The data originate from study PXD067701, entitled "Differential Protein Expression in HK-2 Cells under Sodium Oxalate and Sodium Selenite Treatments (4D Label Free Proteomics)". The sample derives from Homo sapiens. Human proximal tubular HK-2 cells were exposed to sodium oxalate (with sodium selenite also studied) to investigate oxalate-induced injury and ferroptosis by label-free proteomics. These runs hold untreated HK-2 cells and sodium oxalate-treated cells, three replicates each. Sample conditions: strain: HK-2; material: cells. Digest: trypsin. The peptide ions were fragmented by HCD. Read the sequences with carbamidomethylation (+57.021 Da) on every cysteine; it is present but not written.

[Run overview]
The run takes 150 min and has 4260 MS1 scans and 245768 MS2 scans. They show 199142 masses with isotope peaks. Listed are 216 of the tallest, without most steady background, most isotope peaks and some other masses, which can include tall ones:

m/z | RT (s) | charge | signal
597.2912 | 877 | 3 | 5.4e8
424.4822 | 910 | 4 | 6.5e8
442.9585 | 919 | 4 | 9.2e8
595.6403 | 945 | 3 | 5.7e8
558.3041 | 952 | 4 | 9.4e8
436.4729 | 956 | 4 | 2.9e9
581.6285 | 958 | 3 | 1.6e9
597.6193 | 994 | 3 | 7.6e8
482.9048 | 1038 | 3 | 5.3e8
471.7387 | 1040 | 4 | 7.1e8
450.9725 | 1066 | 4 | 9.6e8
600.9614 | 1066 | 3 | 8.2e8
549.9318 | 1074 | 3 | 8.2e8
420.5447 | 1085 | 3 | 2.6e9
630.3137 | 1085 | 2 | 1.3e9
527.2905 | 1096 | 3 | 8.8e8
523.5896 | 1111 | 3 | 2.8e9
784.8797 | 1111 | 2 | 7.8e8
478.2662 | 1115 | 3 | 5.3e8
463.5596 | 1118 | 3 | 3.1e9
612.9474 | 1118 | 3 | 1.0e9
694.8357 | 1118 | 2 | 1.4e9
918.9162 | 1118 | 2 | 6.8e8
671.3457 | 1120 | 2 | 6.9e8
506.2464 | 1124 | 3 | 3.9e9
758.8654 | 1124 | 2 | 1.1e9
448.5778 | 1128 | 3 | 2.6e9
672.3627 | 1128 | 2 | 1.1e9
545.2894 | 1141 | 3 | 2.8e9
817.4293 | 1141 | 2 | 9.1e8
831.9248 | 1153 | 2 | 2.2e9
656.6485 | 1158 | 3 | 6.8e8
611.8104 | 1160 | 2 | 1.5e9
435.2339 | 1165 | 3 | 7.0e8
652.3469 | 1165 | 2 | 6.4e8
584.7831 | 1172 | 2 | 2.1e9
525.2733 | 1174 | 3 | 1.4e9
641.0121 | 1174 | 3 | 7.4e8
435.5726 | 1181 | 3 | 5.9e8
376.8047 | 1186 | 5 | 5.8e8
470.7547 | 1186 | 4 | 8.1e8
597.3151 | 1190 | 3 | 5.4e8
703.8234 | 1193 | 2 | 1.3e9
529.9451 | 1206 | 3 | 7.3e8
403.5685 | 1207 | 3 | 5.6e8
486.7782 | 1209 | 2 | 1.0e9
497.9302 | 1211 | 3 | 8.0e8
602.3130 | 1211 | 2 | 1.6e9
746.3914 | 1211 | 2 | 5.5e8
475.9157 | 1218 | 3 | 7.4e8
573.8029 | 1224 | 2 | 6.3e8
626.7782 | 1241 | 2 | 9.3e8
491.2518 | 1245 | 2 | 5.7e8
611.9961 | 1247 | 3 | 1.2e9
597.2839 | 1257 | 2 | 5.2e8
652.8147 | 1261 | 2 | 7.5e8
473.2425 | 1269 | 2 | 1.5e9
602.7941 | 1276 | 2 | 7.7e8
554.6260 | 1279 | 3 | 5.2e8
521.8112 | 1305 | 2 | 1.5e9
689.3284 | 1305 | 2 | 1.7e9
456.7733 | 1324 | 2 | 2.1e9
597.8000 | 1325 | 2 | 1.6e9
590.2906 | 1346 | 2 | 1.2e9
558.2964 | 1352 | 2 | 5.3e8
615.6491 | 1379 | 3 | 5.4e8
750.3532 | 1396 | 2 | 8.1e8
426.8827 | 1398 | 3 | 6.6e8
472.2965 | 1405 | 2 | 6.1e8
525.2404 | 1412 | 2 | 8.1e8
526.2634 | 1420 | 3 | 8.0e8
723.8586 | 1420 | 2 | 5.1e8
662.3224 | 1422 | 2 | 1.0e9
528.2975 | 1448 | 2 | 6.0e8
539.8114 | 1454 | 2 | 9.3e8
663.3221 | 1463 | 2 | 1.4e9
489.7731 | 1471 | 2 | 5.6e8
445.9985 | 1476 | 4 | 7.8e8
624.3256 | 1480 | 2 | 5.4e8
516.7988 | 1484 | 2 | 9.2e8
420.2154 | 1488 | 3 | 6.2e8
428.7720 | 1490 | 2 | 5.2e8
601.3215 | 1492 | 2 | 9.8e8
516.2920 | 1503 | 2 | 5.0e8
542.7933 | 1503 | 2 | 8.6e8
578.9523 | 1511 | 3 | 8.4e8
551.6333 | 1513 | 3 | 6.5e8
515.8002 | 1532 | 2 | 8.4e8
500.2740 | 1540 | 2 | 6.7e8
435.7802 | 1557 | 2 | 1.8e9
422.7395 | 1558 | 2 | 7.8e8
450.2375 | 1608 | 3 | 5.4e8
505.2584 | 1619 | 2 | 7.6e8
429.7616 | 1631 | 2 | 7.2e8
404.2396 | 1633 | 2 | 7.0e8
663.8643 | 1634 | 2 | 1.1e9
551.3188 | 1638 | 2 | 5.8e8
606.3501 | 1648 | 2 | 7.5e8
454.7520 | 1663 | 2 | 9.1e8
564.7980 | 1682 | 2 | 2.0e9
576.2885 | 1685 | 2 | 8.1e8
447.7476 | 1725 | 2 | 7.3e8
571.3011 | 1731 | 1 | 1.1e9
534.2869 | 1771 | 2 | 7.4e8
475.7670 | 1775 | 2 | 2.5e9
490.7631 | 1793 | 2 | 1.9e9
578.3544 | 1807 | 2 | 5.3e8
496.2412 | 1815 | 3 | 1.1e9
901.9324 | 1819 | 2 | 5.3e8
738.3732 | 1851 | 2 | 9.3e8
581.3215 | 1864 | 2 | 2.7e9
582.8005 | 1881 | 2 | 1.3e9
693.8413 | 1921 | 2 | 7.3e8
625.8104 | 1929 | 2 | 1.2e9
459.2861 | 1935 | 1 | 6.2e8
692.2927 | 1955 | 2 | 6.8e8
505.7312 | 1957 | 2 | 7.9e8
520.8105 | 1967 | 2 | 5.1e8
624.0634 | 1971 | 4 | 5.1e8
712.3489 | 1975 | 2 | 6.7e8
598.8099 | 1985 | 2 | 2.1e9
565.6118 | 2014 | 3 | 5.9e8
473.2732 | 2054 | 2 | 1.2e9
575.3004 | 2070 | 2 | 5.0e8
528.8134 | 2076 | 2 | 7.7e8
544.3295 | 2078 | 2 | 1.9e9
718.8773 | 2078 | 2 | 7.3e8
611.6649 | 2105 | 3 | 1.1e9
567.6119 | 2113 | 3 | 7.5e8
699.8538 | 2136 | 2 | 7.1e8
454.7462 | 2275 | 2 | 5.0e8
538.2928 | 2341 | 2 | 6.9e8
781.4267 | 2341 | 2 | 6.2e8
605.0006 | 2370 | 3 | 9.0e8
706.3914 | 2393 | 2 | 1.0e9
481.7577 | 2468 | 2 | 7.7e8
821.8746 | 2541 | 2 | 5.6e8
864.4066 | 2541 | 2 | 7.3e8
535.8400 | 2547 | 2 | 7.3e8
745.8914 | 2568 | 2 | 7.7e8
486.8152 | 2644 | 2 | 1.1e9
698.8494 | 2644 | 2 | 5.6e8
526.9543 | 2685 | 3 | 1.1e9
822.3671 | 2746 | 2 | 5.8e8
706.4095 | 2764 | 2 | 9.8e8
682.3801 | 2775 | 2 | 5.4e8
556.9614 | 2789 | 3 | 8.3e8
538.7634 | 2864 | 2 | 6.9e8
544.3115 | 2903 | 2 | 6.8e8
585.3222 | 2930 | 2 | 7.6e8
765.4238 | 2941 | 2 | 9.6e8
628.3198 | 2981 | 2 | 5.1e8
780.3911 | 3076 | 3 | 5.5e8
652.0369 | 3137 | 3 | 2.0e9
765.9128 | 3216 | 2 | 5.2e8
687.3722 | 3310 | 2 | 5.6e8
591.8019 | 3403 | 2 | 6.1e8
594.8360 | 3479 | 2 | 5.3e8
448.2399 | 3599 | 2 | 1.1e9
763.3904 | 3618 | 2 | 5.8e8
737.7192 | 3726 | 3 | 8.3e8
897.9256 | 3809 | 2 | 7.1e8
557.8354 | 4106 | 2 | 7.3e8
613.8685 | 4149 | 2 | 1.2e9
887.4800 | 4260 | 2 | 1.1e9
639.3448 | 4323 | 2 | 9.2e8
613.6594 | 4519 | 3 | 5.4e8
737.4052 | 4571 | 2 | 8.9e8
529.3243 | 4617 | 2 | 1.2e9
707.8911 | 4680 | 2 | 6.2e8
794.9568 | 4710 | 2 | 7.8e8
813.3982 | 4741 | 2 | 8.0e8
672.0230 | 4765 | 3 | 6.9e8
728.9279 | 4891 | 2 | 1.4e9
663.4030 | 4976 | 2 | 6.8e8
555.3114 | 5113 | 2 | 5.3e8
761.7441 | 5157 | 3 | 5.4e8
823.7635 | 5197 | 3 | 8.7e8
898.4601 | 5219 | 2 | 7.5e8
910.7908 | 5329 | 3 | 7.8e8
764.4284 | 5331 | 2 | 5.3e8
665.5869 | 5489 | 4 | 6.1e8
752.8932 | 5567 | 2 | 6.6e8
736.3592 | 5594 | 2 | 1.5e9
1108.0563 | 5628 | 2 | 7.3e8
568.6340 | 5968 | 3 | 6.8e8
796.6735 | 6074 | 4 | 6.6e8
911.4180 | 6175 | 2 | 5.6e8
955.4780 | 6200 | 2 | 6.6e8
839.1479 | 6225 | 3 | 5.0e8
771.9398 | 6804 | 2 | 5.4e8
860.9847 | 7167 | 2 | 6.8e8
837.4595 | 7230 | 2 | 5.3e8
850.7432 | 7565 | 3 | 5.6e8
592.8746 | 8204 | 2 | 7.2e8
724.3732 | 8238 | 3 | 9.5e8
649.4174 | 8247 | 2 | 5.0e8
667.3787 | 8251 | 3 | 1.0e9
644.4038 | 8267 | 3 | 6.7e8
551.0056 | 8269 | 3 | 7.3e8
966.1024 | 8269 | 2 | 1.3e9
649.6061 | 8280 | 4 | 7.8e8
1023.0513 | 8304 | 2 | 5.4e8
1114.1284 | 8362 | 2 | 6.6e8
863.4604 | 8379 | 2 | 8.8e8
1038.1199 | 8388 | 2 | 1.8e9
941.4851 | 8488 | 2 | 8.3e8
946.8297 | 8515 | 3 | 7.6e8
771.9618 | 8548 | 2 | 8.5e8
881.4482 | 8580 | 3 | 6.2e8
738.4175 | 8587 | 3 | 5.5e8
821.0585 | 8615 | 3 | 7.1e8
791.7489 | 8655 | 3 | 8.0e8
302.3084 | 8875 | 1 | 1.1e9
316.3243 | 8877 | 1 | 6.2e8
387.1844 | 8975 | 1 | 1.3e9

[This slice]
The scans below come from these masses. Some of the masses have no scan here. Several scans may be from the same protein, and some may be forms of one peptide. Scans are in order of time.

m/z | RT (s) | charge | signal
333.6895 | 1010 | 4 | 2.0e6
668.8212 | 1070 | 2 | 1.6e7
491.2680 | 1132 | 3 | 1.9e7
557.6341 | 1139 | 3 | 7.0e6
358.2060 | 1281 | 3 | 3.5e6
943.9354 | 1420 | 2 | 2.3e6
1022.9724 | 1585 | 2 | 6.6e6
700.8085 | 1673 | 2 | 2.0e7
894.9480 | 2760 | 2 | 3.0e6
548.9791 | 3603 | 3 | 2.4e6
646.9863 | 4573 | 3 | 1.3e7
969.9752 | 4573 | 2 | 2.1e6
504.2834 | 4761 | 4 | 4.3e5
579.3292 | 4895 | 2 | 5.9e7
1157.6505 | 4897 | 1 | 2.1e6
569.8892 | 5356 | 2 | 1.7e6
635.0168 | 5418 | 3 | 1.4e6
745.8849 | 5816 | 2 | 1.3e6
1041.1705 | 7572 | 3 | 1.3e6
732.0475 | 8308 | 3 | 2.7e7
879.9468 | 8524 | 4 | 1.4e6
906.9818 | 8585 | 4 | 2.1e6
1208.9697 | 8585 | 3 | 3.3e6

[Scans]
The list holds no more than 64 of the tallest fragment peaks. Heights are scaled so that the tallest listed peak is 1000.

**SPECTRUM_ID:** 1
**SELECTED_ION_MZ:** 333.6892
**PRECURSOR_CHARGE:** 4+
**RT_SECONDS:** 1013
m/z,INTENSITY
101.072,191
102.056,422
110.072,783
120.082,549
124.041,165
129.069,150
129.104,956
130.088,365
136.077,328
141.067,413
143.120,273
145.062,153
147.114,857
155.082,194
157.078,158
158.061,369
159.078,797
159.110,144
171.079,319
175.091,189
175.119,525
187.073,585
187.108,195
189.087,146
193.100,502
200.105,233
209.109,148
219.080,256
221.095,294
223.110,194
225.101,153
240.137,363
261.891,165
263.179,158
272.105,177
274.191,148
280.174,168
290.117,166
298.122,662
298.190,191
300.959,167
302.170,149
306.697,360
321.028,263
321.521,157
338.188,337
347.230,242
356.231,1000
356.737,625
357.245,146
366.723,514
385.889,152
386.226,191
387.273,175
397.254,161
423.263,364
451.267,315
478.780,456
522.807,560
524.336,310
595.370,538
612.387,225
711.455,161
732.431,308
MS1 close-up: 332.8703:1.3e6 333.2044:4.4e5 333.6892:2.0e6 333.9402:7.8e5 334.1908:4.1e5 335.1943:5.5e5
Best hit: TGEAQIHAHLVR
Confidence: 99%
Interpreted peaks: 175.119 [y1], 274.191 [y2], 387.273 [y3], 524.336 [y4], 595.370 [y5], 298.190 [y5(2+)], 732.431 [y6], 366.723 [y6(2+)], 423.263 [y7(2+)], 522.807 [y9(2+)], 159.078 [b2], 478.780 [y8-NH3(2+)], 141.067 [b2-H2O], 101.072 [Q immonium], 102.056 [E immonium], 110.072 [H immonium]

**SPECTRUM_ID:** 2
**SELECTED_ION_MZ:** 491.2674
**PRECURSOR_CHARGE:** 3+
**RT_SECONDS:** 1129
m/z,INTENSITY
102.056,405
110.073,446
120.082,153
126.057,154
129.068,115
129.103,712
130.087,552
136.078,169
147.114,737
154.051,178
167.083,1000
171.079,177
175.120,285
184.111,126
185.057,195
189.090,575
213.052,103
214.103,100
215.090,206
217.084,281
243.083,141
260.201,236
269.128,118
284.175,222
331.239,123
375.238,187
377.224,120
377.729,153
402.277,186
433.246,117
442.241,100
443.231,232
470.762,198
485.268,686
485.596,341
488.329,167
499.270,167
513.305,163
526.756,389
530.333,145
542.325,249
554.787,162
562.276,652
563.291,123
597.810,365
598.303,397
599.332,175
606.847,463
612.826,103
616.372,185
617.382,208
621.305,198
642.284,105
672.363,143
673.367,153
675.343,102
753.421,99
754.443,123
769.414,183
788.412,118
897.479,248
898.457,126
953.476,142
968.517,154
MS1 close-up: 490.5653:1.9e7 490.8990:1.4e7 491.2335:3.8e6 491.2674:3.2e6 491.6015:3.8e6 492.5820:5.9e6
Best hit: QMENRPSVQAALK
Confidence: 99%
Interpreted peaks: 147.114 [y1], 260.201 [y2], 331.239 [y3], 402.277 [y4], 530.333 [y5], 542.325 [y10(2+)], 606.847 [y11(2+)], 672.363 [y12(2+)], 129.103 [y1-H2O], 130.087 [y1-NH3], 513.305 [y5-NH3], 243.083 [b2-NH3], 526.756 [b9-H2O(2+)], 562.276 [b10-H2O(2+)], 485.268 [prec-H2O(3+)], 485.596 [prec-NH3(3+)], 102.056 [E immonium]

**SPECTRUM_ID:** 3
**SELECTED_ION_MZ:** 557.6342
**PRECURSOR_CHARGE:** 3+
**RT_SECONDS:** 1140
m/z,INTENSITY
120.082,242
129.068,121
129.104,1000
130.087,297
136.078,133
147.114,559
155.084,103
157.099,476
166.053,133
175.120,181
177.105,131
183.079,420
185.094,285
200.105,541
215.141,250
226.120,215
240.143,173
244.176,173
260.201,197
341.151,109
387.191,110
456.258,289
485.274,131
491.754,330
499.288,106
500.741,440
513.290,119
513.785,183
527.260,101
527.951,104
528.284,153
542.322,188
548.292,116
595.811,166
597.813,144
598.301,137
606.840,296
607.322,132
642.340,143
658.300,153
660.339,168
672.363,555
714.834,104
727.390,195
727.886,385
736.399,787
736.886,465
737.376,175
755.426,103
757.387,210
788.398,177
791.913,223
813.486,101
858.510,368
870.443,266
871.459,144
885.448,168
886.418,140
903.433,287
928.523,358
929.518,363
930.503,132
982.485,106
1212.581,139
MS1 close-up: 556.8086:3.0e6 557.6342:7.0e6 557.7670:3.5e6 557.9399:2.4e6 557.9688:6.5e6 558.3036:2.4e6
Compared with scan 2, this peptide measures about 199.10 Da heavier. Recurring here: that scan's y1, y2, y10(2+), y11(2+) and y12(2+).
Best hit: AQQMENRPSVQAALK
Confidence: 99%
Interpreted peaks: 147.114 [y1], 260.201 [y2], 813.486 [y8], 542.322 [y10(2+)], 606.840 [y11(2+)], 672.363 [y12(2+)], 736.399 [y13(2+)], 200.105 [b2], 129.104 [y1-H2O], 130.087 [y1-NH3], 727.390 [y13-H2O(2+)], 727.886 [y13-NH3(2+)], 791.913 [y14-NH3(2+)], 183.079 [b2-NH3]

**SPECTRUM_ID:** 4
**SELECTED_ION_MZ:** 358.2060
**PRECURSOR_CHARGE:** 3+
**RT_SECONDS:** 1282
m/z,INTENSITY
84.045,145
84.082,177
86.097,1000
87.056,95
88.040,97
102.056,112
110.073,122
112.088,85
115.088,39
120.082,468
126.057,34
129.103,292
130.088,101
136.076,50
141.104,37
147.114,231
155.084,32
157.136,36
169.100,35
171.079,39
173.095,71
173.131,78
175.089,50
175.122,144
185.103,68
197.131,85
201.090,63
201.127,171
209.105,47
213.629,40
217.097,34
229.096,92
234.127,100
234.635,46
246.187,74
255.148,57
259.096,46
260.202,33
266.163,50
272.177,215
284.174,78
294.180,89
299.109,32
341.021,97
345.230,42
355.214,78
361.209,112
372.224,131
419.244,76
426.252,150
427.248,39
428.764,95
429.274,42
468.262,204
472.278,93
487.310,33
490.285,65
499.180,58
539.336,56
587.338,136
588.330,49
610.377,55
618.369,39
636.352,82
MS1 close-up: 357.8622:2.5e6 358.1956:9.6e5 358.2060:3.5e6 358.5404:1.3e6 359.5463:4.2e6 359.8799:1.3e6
Best hit: ESLRPAFPR
Confidence: 99%
Interpreted peaks: 175.122 [y1], 272.177 [y2], 419.244 [y3], 490.285 [y4], 587.338 [y5], 372.224 [y6(2+)], 428.764 [y7(2+)], 472.278 [y8(2+)], 255.148 [y2-NH3], 468.262 [b4-H2O], 234.635 [b4-H2O(2+)], 636.352 [b6-H2O], 102.056 [a1], 141.104 [internal-PA-CO], 169.100 [internal-PA], 173.131 [internal-SL-CO], 201.127 [internal-SL], 84.045 [E-H2O immonium], 86.097 [L/I immonium], 112.088 [R-NH3 immonium], 120.082 [F immonium]

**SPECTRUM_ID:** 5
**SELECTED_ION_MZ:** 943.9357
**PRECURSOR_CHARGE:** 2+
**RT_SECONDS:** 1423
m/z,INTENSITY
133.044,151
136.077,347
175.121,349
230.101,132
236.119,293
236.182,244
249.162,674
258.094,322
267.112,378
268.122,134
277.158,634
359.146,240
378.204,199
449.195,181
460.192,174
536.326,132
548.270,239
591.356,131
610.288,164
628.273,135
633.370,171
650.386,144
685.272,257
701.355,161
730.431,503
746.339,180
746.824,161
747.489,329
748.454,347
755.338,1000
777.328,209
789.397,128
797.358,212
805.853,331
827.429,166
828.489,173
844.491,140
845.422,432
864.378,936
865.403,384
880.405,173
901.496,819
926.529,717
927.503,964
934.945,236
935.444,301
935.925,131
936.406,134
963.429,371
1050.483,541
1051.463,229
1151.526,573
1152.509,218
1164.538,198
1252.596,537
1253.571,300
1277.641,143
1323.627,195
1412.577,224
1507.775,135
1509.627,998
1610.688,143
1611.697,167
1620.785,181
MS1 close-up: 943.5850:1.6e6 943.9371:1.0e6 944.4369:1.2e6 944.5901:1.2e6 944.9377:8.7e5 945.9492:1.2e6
Best hit: YITPCTTSVSNDVCNR
Confidence: 99%
Interpreted peaks: 175.121 [y1], 449.195 [y3], 548.270 [y4], 777.328 [y6], 864.378 [y7], 963.429 [y8], 1050.483 [y9], 1151.526 [y10], 1412.577 [y12], 1509.627 [y13], 755.338 [y13(2+)], 1610.688 [y14], 805.853 [y14(2+)], 277.158 [b2], 378.204 [b3], 746.339 [y13-H2O(2+)], 746.824 [y13-NH3(2+)], 249.162 [a2], 258.094 [internal-PC], 460.192 [internal-TPCT], 133.044 [C(cam) immonium], 136.077 [Y immonium], 1611.697 [y14+i]

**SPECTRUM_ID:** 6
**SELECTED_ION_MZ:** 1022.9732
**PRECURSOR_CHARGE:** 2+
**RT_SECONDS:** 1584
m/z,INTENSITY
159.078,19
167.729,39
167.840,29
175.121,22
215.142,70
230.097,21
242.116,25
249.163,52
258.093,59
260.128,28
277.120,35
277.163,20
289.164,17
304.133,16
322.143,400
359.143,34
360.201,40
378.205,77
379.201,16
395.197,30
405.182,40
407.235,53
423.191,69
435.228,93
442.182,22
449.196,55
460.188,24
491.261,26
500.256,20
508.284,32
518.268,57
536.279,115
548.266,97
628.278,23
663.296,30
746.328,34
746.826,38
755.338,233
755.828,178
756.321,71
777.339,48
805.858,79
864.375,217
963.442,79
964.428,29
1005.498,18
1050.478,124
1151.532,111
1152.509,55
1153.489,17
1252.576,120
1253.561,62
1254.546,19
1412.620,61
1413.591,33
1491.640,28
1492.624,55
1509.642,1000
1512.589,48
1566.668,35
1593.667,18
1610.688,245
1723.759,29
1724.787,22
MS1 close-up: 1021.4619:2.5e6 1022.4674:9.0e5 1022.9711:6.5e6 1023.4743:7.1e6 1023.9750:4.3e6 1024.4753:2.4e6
Relative to scan 5, the neutral mass is about 158.08 Da heavier. Shared peaks include scan 5's y7, y8, y9, y10, y13, y13(2+), y14 and y14(2+). Shifted by that mass: that scan's b2 to 435.228 (b4 here), b3 to 536.279 (b5 here).
Best hit: SAYITPCTTSVSNDVCNR
Confidence: 99%
Interpreted peaks: 175.121 [y1], 289.164 [y2], 449.196 [y3], 548.266 [y4], 663.296 [y5], 777.339 [y6], 864.375 [y7], 963.442 [y8], 1050.478 [y9], 1151.532 [y10], 1252.576 [y11], 1412.620 [y12], 1509.642 [y13], 755.338 [y13(2+)], 1610.688 [y14], 805.858 [y14(2+)], 159.078 [b2], 322.143 [b3], 435.228 [b4], 536.279 [b5], 1491.640 [y13-H2O], 1492.624 [y13-NH3], 746.328 [y13-H2O(2+)], 746.826 [y13-NH3(2+)], 1593.667 [y14-NH3], 304.133 [b3-H2O], 518.268 [b5-H2O], 407.235 [a4], 508.284 [a5], 215.142 [internal-IT], 230.097 [internal-PC-CO], 258.093 [internal-PC], 359.143 [internal-TPC], 378.205 [internal-YIT], 460.188 [internal-TPCT]

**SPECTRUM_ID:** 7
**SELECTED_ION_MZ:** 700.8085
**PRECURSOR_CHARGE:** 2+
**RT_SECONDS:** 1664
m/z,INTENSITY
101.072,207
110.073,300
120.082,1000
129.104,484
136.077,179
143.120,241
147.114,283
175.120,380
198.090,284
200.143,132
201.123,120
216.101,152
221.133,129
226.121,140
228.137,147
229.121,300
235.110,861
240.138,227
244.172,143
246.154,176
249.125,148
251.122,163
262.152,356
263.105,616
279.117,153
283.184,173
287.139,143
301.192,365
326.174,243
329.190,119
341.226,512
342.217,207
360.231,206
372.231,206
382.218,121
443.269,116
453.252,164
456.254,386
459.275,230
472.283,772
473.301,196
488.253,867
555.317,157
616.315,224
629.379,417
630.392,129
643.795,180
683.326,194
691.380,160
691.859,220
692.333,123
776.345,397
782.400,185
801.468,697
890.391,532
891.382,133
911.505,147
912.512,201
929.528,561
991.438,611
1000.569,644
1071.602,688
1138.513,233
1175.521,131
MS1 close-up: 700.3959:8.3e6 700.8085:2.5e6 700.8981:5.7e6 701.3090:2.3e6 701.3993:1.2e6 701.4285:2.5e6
Best hit: DFFTNCQPESR
Confidence: 99%
Interpreted peaks: 175.120 [y1], 262.152 [y2], 488.253 [y4], 616.315 [y5], 776.345 [y6], 890.391 [y7], 991.438 [y8], 1138.513 [y9], 263.105 [b2], 235.110 [a2], 101.072 [Q immonium], 120.082 [F immonium]

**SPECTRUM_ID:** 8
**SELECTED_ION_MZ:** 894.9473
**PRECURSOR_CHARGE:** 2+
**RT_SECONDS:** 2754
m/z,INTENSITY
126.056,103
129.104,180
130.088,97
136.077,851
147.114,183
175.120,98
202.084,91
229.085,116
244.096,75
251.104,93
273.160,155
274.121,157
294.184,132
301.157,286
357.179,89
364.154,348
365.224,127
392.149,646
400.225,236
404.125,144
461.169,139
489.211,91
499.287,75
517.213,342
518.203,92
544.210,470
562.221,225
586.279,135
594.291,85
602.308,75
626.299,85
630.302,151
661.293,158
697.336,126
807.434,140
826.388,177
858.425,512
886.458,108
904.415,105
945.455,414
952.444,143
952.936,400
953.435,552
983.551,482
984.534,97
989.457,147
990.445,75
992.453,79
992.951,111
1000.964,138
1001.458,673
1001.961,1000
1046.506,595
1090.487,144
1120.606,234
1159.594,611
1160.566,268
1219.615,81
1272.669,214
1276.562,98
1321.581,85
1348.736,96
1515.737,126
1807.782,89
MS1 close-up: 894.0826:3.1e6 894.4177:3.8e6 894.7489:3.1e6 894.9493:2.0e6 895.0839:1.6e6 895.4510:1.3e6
Best hit: ICNEILTSPCSPEIR
Confidence: 99%
Interpreted peaks: 175.120 [y1], 858.425 [y7], 945.455 [y8], 1046.506 [y9], 1159.594 [y10], 1272.669 [y11], 1515.737 [y13], 274.121 [b2], 517.213 [b4], 630.302 [b5], 400.225 [y3-NH3], 357.179 [internal-NEI], 404.125 [internal-CNE]

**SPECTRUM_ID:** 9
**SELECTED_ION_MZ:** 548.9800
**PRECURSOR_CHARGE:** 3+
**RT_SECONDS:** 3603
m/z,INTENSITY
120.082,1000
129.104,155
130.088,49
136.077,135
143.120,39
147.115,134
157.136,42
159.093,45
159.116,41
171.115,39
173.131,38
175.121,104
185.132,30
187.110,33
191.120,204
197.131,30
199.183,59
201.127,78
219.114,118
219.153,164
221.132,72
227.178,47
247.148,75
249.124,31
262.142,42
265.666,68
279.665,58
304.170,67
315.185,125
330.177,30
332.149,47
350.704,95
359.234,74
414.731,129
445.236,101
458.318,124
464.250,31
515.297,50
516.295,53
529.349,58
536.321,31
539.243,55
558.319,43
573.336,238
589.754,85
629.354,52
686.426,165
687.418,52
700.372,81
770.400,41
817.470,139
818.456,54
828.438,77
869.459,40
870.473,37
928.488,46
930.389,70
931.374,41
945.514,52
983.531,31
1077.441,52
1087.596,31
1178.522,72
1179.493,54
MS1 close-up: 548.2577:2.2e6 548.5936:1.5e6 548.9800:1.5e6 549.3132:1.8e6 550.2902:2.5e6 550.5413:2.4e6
Best hit: HGHLIAAQMLDVAIR
Confidence: 99%
Interpreted peaks: 175.121 [y1], 359.234 [y3], 458.318 [y4], 573.336 [y5], 686.426 [y6], 817.470 [y7], 945.514 [y8], 1087.596 [y10], 332.149 [b3], 445.236 [b4], 558.319 [b5], 279.665 [b5(2+)], 629.354 [b6], 315.185 [b6(2+)], 350.704 [b7(2+)], 828.438 [b8], 414.731 [b8(2+)], 928.488 [y8-NH3], 464.250 [y8-H2O(2+)]

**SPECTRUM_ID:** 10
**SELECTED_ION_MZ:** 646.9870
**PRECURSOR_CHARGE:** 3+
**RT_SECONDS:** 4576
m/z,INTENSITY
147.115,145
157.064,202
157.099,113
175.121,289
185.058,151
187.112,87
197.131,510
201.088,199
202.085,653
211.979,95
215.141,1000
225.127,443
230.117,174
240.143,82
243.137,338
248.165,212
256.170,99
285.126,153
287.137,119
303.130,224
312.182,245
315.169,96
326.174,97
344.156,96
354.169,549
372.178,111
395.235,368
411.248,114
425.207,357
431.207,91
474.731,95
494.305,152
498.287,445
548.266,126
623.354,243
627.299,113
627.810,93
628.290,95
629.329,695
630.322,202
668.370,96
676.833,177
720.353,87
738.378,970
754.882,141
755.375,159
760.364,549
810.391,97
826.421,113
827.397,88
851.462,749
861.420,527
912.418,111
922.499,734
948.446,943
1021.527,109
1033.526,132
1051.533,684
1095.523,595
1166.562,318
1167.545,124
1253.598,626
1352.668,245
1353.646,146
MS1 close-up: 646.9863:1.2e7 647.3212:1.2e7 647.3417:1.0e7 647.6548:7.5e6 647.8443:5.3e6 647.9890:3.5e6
Best hit: SNTQGVVSAFSTMMSVHR
Confidence: 99%
Interpreted peaks: 175.121 [y1], 312.182 [y2], 411.248 [y3], 498.287 [y4], 629.329 [y5], 315.169 [y5(2+)], 760.364 [y6], 861.420 [y7], 431.207 [y7(2+)], 948.446 [y8], 474.731 [y8(2+)], 1095.523 [y9], 548.266 [y9(2+)], 1166.562 [y10], 1253.598 [y11], 627.299 [y11(2+)], 1352.668 [y12], 676.833 [y12(2+)], 754.882 [y14(2+)], 202.085 [b2], 303.130 [b3], 372.178 [y6-NH3(2+)], 810.391 [y15-NH3(2+)], 185.058 [b2-NH3], 285.126 [b3-H2O], 755.375 [b8-H2O], 826.421 [b9-H2O], 827.397 [b9-NH3], 157.099 [internal-GV], 187.112 [internal-VS], 230.117 [internal-TQ], 256.170 [internal-GVV], 287.137 [internal-TQG]

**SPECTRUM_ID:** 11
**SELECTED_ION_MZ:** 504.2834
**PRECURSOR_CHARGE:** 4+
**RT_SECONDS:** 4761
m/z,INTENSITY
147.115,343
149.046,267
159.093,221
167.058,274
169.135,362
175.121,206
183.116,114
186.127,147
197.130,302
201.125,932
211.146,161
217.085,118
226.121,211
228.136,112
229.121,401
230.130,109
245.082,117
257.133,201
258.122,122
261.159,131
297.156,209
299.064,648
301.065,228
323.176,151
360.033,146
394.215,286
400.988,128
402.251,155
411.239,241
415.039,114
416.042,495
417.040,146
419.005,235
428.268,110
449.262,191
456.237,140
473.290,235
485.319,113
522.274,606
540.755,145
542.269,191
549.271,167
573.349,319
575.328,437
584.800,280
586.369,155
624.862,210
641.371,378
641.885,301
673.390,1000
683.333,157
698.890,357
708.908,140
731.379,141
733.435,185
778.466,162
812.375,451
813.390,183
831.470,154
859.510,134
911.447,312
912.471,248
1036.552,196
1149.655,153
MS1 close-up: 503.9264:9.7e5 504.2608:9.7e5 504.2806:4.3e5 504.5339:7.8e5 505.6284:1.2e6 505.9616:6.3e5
Best hit: PGAPAQFPVLEEHRPLQK
Confidence: 99%
Interpreted peaks: 147.115 [y1], 485.319 [y4], 778.466 [y6], 1036.552 [y8], 1149.655 [y9], 575.328 [y9(2+)], 624.862 [y10(2+)], 673.390 [y11(2+)], 449.262 [y11(3+)], 226.121 [b3], 323.176 [b4], 394.215 [b5], 522.274 [b6]

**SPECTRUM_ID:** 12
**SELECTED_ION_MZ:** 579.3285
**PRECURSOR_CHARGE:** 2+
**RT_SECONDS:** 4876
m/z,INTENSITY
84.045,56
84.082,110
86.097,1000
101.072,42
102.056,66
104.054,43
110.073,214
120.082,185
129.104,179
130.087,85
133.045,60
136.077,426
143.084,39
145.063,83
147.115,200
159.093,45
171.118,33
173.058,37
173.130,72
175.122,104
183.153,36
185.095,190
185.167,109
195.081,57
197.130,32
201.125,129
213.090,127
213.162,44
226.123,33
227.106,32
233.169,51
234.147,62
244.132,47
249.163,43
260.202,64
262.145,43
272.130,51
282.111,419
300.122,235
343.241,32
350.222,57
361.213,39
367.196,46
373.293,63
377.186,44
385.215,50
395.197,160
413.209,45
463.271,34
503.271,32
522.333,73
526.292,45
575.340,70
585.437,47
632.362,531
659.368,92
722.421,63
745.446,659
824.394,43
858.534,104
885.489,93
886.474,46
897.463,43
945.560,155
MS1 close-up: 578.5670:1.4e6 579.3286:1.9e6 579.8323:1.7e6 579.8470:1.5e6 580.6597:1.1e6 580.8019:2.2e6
Best hit: DPSILGGMIVR
Confidence: 99%
Interpreted peaks: 175.122 [y1], 575.340 [y5], 632.362 [y6], 745.446 [y7], 858.534 [y8], 945.560 [y9], 213.090 [b2], 300.122 [b3], 413.209 [b4], 526.292 [b5], 195.081 [b2-H2O], 282.111 [b3-H2O], 395.197 [b4-H2O], 185.095 [a2], 272.130 [a3], 385.215 [a4], 173.130 [internal-SI-CO], 185.167 [internal-IV-CO], 201.125 [internal-SI], 213.162 [internal-IV], 86.097 [L/I immonium], 104.054 [M immonium]

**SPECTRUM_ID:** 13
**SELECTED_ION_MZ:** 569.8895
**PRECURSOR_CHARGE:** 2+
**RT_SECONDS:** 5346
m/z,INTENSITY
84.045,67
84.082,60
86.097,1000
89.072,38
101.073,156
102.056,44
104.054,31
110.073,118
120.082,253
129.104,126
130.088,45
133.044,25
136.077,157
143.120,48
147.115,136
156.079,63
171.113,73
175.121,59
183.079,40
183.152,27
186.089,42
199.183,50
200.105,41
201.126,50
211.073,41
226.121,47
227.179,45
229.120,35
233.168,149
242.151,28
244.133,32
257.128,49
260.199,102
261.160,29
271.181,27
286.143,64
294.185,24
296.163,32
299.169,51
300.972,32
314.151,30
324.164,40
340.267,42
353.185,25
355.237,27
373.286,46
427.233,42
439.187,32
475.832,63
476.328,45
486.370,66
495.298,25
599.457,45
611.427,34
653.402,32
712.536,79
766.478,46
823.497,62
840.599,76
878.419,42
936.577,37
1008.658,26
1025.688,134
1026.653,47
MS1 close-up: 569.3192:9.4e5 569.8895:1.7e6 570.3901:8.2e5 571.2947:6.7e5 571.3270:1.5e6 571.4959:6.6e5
Best hit: IGQQLILIIK
Confidence: 99%
Interpreted peaks: 147.115 [y1], 260.199 [y2], 373.286 [y3], 486.370 [y4], 599.457 [y5], 712.536 [y6], 840.599 [y7], 1025.688 [y9], 171.113 [b2], 299.169 [b3], 427.233 [b4], 653.402 [b6], 766.478 [b7], 129.104 [y1-H2O], 130.088 [y1-NH3], 476.328 [y8-NH3(2+)], 1008.658 [y9-NH3], 143.120 [a2], 271.181 [a3], 186.089 [internal-GQ], 199.183 [internal-LI-CO], 227.179 [internal-LI], 242.151 [internal-QL], 257.128 [internal-QQ], 355.237 [internal-QLI], 84.045 [Q-NH3 immonium], 84.082 [K-NH3 immonium], 86.097 [L/I immonium], 101.073 [Q immonium]

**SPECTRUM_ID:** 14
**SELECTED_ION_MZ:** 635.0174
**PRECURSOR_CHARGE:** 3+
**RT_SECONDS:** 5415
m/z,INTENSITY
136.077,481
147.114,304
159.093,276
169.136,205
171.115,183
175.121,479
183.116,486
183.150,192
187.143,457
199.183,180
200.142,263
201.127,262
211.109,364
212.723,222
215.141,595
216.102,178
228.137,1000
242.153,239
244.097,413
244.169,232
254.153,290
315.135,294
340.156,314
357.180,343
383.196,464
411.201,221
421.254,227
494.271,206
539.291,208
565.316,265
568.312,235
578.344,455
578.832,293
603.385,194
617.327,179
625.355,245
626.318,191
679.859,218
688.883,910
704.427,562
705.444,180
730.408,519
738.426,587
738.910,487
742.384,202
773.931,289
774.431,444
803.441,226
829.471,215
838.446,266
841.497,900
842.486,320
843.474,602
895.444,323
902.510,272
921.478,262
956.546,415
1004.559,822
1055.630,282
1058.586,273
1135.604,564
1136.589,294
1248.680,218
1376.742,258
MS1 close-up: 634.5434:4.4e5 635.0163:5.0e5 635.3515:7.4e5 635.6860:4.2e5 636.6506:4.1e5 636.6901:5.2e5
Best hit: LNEAVGALMYHTITLTR
Confidence: 99%
Interpreted peaks: 175.121 [y1], 603.385 [y5], 704.427 [y6], 841.497 [y7], 421.254 [y7(2+)], 1004.559 [y8], 1135.604 [y9], 568.312 [y9(2+)], 1248.680 [y10], 1376.742 [y12], 688.883 [y12(2+)], 738.426 [y13(2+)], 773.931 [y14(2+)], 838.446 [y15(2+)], 228.137 [b2], 357.180 [b3], 494.271 [y8-NH3(2+)], 679.859 [y12-H2O(2+)], 211.109 [b2-NH3], 340.156 [b3-NH3], 200.142 [a2], 242.153 [internal-GAL], 315.135 [internal-NEA], 136.077 [Y immonium], 774.431 [y14(2+)+i]

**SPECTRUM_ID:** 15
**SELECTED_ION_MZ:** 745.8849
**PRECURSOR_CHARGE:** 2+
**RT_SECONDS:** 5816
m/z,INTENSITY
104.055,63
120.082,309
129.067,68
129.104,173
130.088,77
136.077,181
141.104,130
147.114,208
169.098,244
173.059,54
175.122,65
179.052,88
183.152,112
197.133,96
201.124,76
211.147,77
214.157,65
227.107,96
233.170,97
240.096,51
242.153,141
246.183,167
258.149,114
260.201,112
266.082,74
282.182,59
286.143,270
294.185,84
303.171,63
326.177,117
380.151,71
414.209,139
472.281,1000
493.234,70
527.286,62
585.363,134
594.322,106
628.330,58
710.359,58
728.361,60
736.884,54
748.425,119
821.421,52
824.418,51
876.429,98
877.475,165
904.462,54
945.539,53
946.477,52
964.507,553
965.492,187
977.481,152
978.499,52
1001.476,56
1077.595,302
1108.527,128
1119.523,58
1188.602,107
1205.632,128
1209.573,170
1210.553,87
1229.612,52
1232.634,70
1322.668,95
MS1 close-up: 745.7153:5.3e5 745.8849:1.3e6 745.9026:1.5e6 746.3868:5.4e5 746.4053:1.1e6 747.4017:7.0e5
Best hit: APLTMTMCLPDLK
Confidence: 99%
Interpreted peaks: 147.114 [y1], 260.201 [y2], 472.281 [y4], 585.363 [y5], 876.429 [y7], 977.481 [y8], 1108.527 [y9], 1209.573 [y10], 1322.668 [y11], 710.359 [y12(2+)], 169.098 [b2], 282.182 [b3], 129.104 [y1-H2O], 130.088 [y1-NH3], 728.361 [b7-H2O], 1001.476 [b9-H2O], 141.104 [a2], 736.884 [prec-H2O(2+)], 104.055 [M immonium]

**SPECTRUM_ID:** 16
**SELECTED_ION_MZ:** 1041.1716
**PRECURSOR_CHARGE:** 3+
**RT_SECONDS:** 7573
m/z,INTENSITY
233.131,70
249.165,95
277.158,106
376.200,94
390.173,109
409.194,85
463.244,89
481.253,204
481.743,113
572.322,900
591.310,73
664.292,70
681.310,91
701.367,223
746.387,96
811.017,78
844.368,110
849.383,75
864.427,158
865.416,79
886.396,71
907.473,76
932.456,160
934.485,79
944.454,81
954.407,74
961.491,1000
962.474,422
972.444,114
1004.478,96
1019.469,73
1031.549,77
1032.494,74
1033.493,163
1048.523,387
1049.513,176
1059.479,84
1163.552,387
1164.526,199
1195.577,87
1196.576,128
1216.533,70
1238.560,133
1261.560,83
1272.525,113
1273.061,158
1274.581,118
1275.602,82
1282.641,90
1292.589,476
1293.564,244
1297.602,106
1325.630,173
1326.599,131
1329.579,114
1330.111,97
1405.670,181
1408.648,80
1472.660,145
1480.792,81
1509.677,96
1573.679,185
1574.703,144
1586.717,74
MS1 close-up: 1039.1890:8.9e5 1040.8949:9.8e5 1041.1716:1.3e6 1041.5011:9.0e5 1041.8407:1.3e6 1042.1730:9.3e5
Best hit: IYWSM[+15.9949]YQSLQGNDLLEDSPYEPVNSR at M+1
Confidence: 70%
Close rivals: IYWSM[+15.9949]YQSLQGN[+0.9840]DLLEDSPYEPVNSR (10%)
A deamidated peptide is hard to tell from a heavier isotope of the unmodified one.
Interpreted peaks (best match): 376.200 [y3], 572.322 [y5], 701.367 [y6], 864.427 [y7], 961.491 [y8], 481.253 [y8(2+)], 1048.523 [y9], 1163.552 [y10], 1292.589 [y11], 1405.670 [y12], 277.158 [b2], 463.244 [b3], 944.454 [y8-NH3], 1274.581 [y11-H2O], 865.416 [y15-H2O(2+)], 249.165 [a2], 390.173 [internal-PYE]

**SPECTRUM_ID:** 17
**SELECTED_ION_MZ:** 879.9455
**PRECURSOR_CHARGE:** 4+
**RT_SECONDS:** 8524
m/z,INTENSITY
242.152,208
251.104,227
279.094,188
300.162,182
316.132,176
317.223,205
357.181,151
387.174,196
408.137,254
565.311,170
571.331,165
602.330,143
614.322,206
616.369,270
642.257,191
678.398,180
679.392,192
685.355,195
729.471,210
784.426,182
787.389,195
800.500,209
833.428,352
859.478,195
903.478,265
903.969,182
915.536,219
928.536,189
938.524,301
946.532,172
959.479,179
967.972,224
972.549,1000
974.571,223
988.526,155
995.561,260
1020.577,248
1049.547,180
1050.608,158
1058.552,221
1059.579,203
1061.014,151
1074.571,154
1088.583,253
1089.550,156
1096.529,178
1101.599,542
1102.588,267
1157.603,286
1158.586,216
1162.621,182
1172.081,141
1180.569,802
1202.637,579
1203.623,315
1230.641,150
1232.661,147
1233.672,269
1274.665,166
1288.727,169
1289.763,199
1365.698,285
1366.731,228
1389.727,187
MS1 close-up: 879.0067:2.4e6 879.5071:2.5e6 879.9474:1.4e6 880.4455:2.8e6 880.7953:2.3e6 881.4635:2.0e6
Best hit: SAGDLGIAVCNVPAASVEETADSTLCHILNLYR
Confidence: 90%
Interpreted peaks: 565.311 [y4], 678.398 [y5], 928.536 [y7], 1088.583 [y8], 1389.727 [y11], 967.972 [y16(2+)], 1061.014 [y18(2+)], 1096.529 [y19(2+)], 1180.569 [y21(2+)], 787.389 [y21(3+)], 614.322 [b7], 685.355 [b8], 784.426 [b9], 1172.081 [y21-NH3(2+)], 242.152 [internal-GIA], 357.181 [internal-AGDL]
Another precursor seems to contribute: WEAYLGLLQAEYTEGDALDALGLK, 3+, precursor 880.46. Ions: 316.132 [b2], 616.369 [y6], 833.428 [b7], 1074.571 [b9], 1202.637 [y12], 1365.698 [y13]

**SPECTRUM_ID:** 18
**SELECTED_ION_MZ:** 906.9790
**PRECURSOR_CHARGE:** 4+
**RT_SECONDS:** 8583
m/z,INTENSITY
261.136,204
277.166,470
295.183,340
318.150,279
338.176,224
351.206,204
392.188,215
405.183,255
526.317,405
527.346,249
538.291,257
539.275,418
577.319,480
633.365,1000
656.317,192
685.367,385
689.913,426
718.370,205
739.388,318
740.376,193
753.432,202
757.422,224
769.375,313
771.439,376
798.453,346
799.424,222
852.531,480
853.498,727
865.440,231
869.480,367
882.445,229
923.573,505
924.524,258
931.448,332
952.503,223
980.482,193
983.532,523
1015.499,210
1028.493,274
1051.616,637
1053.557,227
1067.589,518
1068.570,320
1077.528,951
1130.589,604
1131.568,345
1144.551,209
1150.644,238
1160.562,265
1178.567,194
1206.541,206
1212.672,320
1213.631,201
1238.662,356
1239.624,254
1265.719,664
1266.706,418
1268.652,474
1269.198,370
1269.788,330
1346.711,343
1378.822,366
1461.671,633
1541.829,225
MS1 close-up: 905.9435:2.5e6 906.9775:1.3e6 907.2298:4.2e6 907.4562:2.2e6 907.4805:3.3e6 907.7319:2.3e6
Best hit: VVSLKPEVAQVDLYILGQADHFIGNCVSSFTAF
Confidence: 90%
Interpreted peaks: 338.176 [y3], 852.531 [b8], 923.573 [b9], 1051.616 [b10], 526.317 [b10(2+)], 1265.719 [b12], 633.365 [b12(2+)], 1378.822 [b13], 689.913 [b13(2+)], 771.439 [b14(2+)], 740.376 [y7-H2O], 392.188 [internal-DLY]

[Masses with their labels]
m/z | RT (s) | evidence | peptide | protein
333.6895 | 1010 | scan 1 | TGEAQIHAHLVR | POFUT1
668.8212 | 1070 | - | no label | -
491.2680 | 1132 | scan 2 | QMENRPSVQAALK | CHTOP
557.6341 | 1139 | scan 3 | AQQMENRPSVQAALK | CHTOP
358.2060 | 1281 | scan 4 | ESLRPAFPR | AP3D1
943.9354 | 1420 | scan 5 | YITPCTTSVSNDVCNR | GFRA1
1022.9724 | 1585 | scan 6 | SAYITPCTTSVSNDVCNR | GFRA1
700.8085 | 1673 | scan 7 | DFFTNCQPESR | GFRA1
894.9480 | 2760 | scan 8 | ICNEILTSPCSPEIR | NCAPG
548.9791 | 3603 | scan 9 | HGHLIAAQMLDVAIR | AP3D1
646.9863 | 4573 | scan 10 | SNTQGVVSAFSTMMSVHR | ATP5PO
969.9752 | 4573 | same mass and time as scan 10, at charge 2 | SNTQGVVSAFSTMMSVHR | ATP5PO
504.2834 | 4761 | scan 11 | PGAPAQFPVLEEHRPLQK | POFUT1
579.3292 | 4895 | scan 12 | DPSILGGMIVR | ATP5PO
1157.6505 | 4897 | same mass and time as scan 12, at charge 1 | DPSILGGMIVR | ATP5PO
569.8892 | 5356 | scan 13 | IGQQLILIIK | NCAPG
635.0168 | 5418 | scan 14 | LNEAVGALMYHTITLTR | CTBP1
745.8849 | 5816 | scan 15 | APLTMTMCLPDLK | POFUT1
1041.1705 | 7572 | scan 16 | IYWSM[+15.9949]YQSLQGNDLLEDSPYEPVNSR at M+1 (uncertain) | GFRA1, if the peptide is right
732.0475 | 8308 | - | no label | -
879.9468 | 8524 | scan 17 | SAGDLGIAVCNVPAASVEETADSTLCHILNLYR | CTBP1
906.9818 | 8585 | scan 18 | VVSLKPEVAQVDLYILGQADHFIGNCVSSFTAF | POFUT1
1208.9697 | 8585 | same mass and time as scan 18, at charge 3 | VVSLKPEVAQVDLYILGQADHFIGNCVSSFTAF | POFUT1

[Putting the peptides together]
- Scans 1, 11, 15 and 18: 4 peptides of GDP-fucose protein O-fucosyltransferase 1 (POFUT1, Q9H488). These scans cover residues 193-210, 221-232, 276-288 and 329-361 of its 388 residues.
- Scans 2 and 3: 2 peptides of Chromatin target of PRMT1 protein (CHTOP, Q9Y3Y2). These scans cover residues 56-70 of its 248 residues.
- Scans 4 and 9: 2 peptides of AP-3 complex subunit delta-1 (AP3D1, O14617). These scans cover residues 179-187 and 433-447 of its 1153 residues.
- Scans 5, 6 and 7: 3 peptides of GDNF family receptor alpha-1 (GFRA1, P56159). These scans cover residues 172-189 and 262-272 of its 465 residues. Scan 16 may belong here too.
- Scans 8 and 13: 2 peptides of Condensin complex subunit 3 (NCAPG, Q9BPX3). These scans cover residues 401-410 and 834-848 of its 1015 residues.
- Scans 10 and 12: 2 peptides of ATP synthase peripheral stalk subunit OSCP, mitochondrial (ATP5PO, P48047). These scans cover residues 119-136 and 178-188 of its 213 residues.
- Scans 14 and 17: 2 peptides of C-terminal-binding protein 1 (CTBP1, Q13363). These scans cover residues 67-83 and 109-141 of its 440 residues.